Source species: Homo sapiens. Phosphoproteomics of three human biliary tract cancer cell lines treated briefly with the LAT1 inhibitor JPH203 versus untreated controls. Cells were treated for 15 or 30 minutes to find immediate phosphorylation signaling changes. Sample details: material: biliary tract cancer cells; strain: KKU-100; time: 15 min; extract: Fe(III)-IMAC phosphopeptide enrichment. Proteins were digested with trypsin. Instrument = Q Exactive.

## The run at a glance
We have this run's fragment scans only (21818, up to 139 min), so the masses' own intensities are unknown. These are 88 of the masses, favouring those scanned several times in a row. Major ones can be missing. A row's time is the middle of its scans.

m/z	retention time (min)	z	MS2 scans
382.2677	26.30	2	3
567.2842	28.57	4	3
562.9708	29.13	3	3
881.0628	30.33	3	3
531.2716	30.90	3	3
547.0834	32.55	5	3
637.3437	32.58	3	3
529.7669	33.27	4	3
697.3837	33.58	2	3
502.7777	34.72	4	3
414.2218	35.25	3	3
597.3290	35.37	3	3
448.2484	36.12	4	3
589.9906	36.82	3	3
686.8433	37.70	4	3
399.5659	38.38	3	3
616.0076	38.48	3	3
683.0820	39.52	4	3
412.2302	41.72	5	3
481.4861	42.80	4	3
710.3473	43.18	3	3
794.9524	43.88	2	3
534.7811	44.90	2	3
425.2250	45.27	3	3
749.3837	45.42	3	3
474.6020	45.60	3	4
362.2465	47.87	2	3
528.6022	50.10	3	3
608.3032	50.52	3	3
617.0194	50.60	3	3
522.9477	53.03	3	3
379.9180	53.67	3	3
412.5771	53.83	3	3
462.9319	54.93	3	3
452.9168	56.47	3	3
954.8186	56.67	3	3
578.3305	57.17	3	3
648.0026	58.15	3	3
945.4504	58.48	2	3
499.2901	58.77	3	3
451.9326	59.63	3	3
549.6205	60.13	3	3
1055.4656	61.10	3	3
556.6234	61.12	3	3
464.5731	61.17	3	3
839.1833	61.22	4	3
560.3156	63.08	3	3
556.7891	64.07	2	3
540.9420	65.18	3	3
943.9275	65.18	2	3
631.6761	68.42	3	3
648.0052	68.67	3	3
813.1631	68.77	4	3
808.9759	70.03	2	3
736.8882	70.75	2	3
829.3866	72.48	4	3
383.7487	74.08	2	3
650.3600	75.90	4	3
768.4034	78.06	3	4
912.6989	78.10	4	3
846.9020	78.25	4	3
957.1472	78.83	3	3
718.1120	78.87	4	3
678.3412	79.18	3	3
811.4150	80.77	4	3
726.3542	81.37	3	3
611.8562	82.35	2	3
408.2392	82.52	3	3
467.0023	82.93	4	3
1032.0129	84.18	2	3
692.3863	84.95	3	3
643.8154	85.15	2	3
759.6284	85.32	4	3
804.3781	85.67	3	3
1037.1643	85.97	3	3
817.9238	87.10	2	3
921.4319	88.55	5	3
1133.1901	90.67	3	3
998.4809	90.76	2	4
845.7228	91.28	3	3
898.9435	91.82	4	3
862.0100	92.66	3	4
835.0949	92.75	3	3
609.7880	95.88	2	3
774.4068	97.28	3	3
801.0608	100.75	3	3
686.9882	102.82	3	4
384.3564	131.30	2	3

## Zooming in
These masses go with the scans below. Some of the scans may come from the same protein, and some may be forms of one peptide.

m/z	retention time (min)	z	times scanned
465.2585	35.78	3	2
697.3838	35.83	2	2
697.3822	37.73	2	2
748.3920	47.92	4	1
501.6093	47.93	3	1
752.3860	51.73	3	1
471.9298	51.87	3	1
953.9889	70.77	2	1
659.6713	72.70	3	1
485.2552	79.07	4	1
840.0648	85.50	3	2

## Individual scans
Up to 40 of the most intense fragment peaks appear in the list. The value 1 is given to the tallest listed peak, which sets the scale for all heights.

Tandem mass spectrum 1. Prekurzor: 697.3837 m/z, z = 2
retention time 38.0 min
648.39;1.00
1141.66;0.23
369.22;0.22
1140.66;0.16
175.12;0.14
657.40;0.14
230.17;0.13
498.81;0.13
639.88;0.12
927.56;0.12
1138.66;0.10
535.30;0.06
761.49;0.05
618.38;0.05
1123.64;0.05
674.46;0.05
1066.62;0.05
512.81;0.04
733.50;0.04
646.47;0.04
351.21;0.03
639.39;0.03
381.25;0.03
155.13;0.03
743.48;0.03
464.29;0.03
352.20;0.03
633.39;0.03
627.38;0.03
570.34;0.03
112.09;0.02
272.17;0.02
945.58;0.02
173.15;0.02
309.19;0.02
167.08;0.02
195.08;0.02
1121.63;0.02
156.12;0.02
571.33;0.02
Candidates:
1. (tmt)-SK(tmt)SPS(ph)PPR | 99%
From: Apoptotic chromatin condensation inducer in the nucleus (ACIN1, Q9UKV3)
Ion assignments:
  112.09 immonium R-NH3
  175.12 y1
  230.17 intact tag
  272.17 y2
  351.21 y3-H2O
  352.20 y3-NH3
  369.22 y3
  464.29 b5-H3PO4^2+
  512.81 b6-H3PO4^2+
  535.30 y5-H3PO4
  646.47 a2
  648.39 precursor-H3PO4^2+
  674.46 b2
  733.50 a3
  743.48 b3-H2O
  761.49 b3
  927.56 b5-H3PO4

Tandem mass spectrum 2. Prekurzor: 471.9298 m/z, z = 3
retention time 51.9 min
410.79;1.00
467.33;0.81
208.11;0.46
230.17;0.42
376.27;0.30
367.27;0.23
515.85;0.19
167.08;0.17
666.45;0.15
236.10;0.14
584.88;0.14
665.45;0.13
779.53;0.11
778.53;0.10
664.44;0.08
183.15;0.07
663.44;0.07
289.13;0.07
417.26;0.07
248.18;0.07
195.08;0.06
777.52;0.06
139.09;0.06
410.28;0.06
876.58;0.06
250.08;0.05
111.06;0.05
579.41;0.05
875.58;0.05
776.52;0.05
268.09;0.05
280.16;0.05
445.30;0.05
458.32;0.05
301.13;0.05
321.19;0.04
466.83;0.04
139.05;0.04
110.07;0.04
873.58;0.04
Candidates:
1. (ac)-SSS(ph)PLSK(tmt)K(tmt) | 70%
2. (ac)-SS(ph)SPLSK(tmt)K(tmt) | 15%
3. (ac)-S(ph)SSPLSK(tmt)K(tmt) | 10%
The peaks do not settle the modification site.
From: Ubiquitin-like modifier-activating enzyme 1 (UBA1, P22314)
Ion assignments, taking the likeliest candidate:
  230.17 intact tag
  367.27 y2^2+
  376.27 y1
  410.79 y3^2+
  445.30 internal SK(tmt)
  458.32 y4-H2O^2+
  467.33 y4^2+
  515.85 y5^2+

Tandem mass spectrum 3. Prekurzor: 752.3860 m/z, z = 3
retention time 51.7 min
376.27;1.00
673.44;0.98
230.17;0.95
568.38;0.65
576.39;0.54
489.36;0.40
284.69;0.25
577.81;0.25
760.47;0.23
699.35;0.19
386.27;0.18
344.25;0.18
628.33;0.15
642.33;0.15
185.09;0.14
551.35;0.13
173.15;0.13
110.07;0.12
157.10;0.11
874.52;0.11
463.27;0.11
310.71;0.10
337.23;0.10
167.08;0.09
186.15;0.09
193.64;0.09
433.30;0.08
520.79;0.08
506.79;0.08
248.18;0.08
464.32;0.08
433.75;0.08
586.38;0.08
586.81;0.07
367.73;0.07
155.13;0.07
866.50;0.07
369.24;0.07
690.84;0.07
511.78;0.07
Candidates:
1. (tmt)-RLS(ph)PSNSSNENSPSIK(tmt) | 95%
From: Isoform 2 of Eomesodermin homolog (EOMES, O95936-2) (or a close relative)
Ion assignments:
  157.10 internal PS-CO
  167.08 internal PS-H2O
  185.09 internal PS
  193.64 b1^2+
  230.17 intact tag
  284.69 b3-H3PO4^2+
  337.23 y4^2+
  376.27 y1
  386.27 b1
  433.75 b6-H3PO4^2+
  489.36 y2
  520.79 b8-H3PO4^2+
  568.38 b3-H3PO4
  576.39 y3
  577.81 b9-H3PO4^2+
  642.33 b10-H3PO4^2+
  673.44 y4
  699.35 b11-H3PO4^2+
  760.47 y5
  866.50 b6-H3PO4
  874.52 y6

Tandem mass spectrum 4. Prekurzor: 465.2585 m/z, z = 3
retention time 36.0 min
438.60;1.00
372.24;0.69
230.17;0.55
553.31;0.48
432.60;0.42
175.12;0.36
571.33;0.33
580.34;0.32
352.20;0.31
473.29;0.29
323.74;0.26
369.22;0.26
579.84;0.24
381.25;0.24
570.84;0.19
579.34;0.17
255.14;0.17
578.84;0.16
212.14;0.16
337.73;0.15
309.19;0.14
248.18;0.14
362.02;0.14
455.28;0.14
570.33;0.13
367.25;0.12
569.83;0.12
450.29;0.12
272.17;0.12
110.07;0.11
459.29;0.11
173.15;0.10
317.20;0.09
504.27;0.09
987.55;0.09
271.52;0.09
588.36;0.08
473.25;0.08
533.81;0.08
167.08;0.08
The same neutral mass as scan 1, at another charge, but 2 min earlier. A modification may sit on another residue here, which would move the fragments between the two sites. Recurring here: scan 1's y1, y2 and y3.
Candidates:
1. (tmt)-SK(tmt)S(ph)PSPPR | 99%
From: Apoptotic chromatin condensation inducer in the nucleus (ACIN1, Q9UKV3)
Ion assignments:
  175.12 y1
  230.17 intact tag
  255.14 y2-NH3
  272.17 y2
  317.20 b1
  337.73 b2^2+
  352.20 y3-NH3
  369.22 y3
  372.24 b3-H3PO4^2+
  432.60 precursor-H3PO4^3+
  504.27 b5-H2O^2+
  553.31 y5

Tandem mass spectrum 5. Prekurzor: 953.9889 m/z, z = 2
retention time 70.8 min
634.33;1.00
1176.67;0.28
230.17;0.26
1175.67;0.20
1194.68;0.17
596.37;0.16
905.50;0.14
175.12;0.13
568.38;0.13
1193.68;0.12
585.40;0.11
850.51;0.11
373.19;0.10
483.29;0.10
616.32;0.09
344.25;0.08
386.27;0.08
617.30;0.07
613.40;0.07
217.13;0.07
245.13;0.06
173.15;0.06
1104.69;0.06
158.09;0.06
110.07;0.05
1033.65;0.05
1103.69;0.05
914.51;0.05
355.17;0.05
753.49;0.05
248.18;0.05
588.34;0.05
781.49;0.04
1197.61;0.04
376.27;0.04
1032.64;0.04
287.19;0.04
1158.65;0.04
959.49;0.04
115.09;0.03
Candidates:
1. (tmt)-RGGIPAS(ph)PIDPFQSR | 99%
From: E3 ubiquitin-protein ligase TRIM47 (TRIM47, Q96LD4)
Ion assignments:
  158.09 y1-NH3
  175.12 y1
  230.17 intact tag
  245.13 y2-NH3
  373.19 y3-NH3
  386.27 b1
  483.29 b3-NH3
  585.40 a4
  588.34 b10-H3PO4^2+
  596.37 b4-NH3
  613.40 b4
  616.32 y5-H2O
  617.30 y5-NH3
  634.33 y5
  753.49 a6
  781.49 b6
  850.51 b7-H3PO4
  959.49 y8
  1175.67 b10-H3PO4
  1176.67 b10-H3PO4 M+1

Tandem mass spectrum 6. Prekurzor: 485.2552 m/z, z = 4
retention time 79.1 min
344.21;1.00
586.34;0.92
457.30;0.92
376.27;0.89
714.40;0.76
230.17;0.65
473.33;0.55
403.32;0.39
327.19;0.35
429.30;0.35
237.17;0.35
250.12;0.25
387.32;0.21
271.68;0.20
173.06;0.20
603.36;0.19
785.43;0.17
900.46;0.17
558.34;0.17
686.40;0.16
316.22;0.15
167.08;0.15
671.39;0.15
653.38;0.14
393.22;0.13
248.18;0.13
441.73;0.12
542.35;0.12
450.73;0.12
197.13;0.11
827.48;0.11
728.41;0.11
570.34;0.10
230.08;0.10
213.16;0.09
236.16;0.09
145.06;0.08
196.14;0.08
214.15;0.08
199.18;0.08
Candidates:
1. (tmt)-NLEQILN(deam)GGES(ph)PK(tmt) | 90%
From: Isoform Alpha of Striatin-3 (STRN3, Q13033-2) (or a close relative)
Ion assignments:
  145.06 internal N(deam)G-CO
  173.06 internal N(deam)G
  230.08 internal N(deam)GG
  230.17 intact tag
  237.17 y2^2+
  271.68 y3-H3PO4^2+
  316.22 a1
  344.21 b1
  376.27 y1
  393.22 y6-H3PO4^2+
  429.30 a2
  450.73 y7-H3PO4^2+
  457.30 b2
  473.33 y2
  542.35 y3-H3PO4
  558.34 a3
  586.34 b3
  671.39 y4-H3PO4
  686.40 a4
  714.40 b4
  728.41 y5-H3PO4
  785.43 y6-H3PO4
  827.48 b5
  900.46 y7-H3PO4

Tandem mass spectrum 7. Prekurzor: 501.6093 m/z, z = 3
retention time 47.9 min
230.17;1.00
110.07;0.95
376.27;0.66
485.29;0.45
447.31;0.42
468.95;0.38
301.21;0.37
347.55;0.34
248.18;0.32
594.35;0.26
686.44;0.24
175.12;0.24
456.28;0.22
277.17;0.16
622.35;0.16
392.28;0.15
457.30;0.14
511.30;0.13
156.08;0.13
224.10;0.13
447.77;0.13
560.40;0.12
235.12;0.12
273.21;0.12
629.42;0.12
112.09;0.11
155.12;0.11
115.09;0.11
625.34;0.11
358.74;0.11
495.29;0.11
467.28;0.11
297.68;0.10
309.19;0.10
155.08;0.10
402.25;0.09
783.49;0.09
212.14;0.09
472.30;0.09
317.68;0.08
Candidates:
1. (tmt)-APSHPGS(ph)LAK(tmt) | 99%
From: Ubiquitin carboxyl-terminal hydrolase 31 (USP31, Q70CQ4)
Ion assignments:
  110.07 immonium H
  155.08 internal PG
  230.17 intact tag
  235.12 internal HP
  273.21 a1
  301.21 b1
  376.27 y1
  447.31 y2
  457.30 a3
  467.28 b3-H2O
  468.95 precursor-H3PO4^3+
  485.29 b3
  560.40 y3
  594.35 a4
  622.35 b4
  629.42 y4-H3PO4
  686.44 y5-H3PO4
  783.49 y6-H3PO4

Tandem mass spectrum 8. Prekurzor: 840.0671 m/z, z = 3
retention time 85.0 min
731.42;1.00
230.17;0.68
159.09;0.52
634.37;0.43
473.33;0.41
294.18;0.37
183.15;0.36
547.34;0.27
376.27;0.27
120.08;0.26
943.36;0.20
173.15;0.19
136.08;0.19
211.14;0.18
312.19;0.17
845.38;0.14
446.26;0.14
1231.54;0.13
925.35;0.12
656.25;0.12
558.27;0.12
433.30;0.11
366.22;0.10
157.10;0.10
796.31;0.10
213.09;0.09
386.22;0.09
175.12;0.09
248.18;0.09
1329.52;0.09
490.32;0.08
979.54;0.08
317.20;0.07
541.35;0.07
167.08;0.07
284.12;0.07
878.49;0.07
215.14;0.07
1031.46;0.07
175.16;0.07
Candidates:
1. (tmt)-SS(ph)GDGTEWAEPITFPSGGGK(tmt) | 95%
From: Isoform Alpha of Striatin-3 (STRN3, Q13033-2)
Ion assignments:
  120.08 immonium F
  159.09 immonium W
  183.15 internal PI-CO
  211.14 internal PI
  215.14 internal IT
  230.17 intact tag
  294.18 internal PIT-H2O
  312.19 internal PIT
  317.20 b1
  366.22 y6^2+
  376.27 y1
  386.22 b2-H3PO4
  433.30 y2
  490.32 y3
  547.34 y4
  558.27 b4-H3PO4
  634.37 y5
  656.25 b4
  731.42 y6
  796.31 b6-H2O
  845.38 b7-H3PO4
  878.49 y7
  925.35 b7-H2O
  943.36 b7
  979.54 y8
  1031.46 b8-H3PO4
  1231.54 b10-H3PO4
  1329.52 b10

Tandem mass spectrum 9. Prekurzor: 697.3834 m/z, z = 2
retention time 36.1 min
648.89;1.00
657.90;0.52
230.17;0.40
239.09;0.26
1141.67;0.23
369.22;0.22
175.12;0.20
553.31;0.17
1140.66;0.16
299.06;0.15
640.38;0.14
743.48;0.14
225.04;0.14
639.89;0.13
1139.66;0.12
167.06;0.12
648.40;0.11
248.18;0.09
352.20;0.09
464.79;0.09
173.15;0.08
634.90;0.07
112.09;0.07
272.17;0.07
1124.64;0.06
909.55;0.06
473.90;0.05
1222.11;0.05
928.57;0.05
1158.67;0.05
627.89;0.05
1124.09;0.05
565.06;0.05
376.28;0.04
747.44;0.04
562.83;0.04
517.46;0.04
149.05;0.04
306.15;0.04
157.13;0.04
Same precursor as scan 1, but 2 min earlier. A modification may sit on another residue here, which would move the fragments between the two sites. Shared peaks include that scan's y1, y2 and y3.
Candidates:
1. (tmt)-SK(tmt)S(ph)PSPPR | 85%
2. (tmt)-S(ph)K(tmt)SPSPPR | 10%
The peaks do not settle the modification site.
From: Apoptotic chromatin condensation inducer in the nucleus (ACIN1, Q9UKV3)
Ion assignments, taking the likeliest candidate:
  112.09 immonium R-NH3
  175.12 y1
  230.17 intact tag
  272.17 y2
  352.20 y3-NH3
  369.22 y3
  553.31 y5
  648.40 precursor-H3PO4^2+
  743.48 b3-H3PO4

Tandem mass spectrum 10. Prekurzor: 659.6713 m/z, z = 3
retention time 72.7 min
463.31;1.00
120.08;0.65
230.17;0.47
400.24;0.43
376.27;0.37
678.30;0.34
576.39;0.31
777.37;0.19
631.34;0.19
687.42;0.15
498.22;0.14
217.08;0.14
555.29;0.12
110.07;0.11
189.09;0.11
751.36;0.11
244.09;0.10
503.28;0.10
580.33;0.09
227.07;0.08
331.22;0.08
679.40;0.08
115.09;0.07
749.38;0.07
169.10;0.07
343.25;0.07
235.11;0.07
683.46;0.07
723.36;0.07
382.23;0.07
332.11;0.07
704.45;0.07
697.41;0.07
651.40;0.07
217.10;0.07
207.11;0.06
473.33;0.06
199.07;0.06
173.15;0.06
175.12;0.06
Candidates:
1. (tmt)-TS(ph)PTVFSEDQLSK(tmt) | 98%
From: Isoform 2 of Eomesodermin homolog (EOMES, O95936-2) (or a close relative)
Ion assignments:
  120.08 immonium F
  189.09 internal SE-CO
  199.07 internal SE-H2O
  207.11 internal FS-CO
  217.08 internal SE
  217.10 internal FS-H2O
  230.17 intact tag
  235.11 internal FS
  244.09 internal DQ
  331.22 b1
  332.11 internal SED
  376.27 y1
  400.24 b2-H3PO4
  463.31 y2
  498.22 b2
  576.39 y3
  678.30 b4-H2O
  687.42 y4-NH3
  697.41 b5-H3PO4
  704.45 y4
  777.37 b5-H2O

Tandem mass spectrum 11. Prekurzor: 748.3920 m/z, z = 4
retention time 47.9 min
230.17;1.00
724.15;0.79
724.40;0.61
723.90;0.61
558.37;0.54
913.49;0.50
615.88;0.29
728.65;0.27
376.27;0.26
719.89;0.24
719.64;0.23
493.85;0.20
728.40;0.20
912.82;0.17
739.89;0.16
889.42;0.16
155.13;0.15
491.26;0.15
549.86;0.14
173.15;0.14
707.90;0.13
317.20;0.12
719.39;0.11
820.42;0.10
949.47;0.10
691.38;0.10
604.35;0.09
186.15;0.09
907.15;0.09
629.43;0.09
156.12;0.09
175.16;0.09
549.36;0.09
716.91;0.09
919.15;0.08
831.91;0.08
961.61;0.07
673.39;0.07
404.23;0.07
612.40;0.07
Candidates:
1. (tmt)-SSSISEEK(tmt)GDS(ph)DDEK(tmt)PRK(tmt) | 99%
From: Apoptotic chromatin condensation inducer in the nucleus (ACIN1, Q9UKV3)
Ion assignments:
  230.17 intact tag
  317.20 b1
  376.27 y1
  404.23 b2
  491.26 b3
  493.85 y4^2+
  549.36 y5-H2O^2+
  549.86 y5-NH3^2+
  558.37 y5^2+
  604.35 b4
  612.40 y3-NH3
  615.88 y6^2+
  629.43 y3
  691.38 b5
  707.90 y8-H3PO4^2+
  723.90 precursor-H3PO4^4+
  724.15 precursor-H3PO4^4+ M+1
  724.40 precursor-H3PO4^4+ M+2
  739.89 b10^2+
  820.42 b6
  831.91 b12-H3PO4^2+
  889.42 b13-H3PO4^2+
  949.47 b7

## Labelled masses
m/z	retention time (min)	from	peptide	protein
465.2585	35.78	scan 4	(tmt)-SK(tmt)S(ph)PSPPR	ACIN1
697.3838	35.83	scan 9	(tmt)-SK(tmt)S(ph)PSPPR (site uncertain)	ACIN1
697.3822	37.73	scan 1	(tmt)-SK(tmt)SPS(ph)PPR	ACIN1
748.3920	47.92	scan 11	(tmt)-SSSISEEK(tmt)GDS(ph)DDEK(tmt)PRK(tmt)	ACIN1
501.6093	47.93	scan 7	(tmt)-APSHPGS(ph)LAK(tmt)	USP31
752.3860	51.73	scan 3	(tmt)-RLS(ph)PSNSSNENSPSIK(tmt)	EOMES (or a close relative)
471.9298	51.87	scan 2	(ac)-SSS(ph)PLSK(tmt)K(tmt) (site uncertain)	UBA1
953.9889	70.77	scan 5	(tmt)-RGGIPAS(ph)PIDPFQSR	TRIM47
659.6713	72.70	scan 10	(tmt)-TS(ph)PTVFSEDQLSK(tmt)	EOMES (or a close relative)
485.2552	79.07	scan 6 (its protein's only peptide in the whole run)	(tmt)-NLEQILN(deam)GGES(ph)PK(tmt)	STRN3 (or a close relative) (rests on one peptide)
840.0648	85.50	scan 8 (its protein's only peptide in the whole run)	(tmt)-SS(ph)GDGTEWAEPITFPSGGGK(tmt)	STRN3 (rests on one peptide)

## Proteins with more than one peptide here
- Scans 1, 4, 9 and 11: 2 peptides of Apoptotic chromatin condensation inducer in the nucleus (ACIN1, Q9UKV3). These scans cover residues 206-223 and 384-391 of its 1341 residues.
- Scans 3 and 10: 2 peptides of Isoform 2 of Eomesodermin homolog (EOMES, O95936-2). These scans cover residues 328-340 and 377-392 of its 419 residues. Each could also come from a close relative.
- Scans 6 and 8: 2 peptides of Isoform Alpha of Striatin-3 (STRN3, Q13033-2). These scans cover residues 219-231 and 322-341 of its 713 residues. 1 of the peptides could also come from a close relative.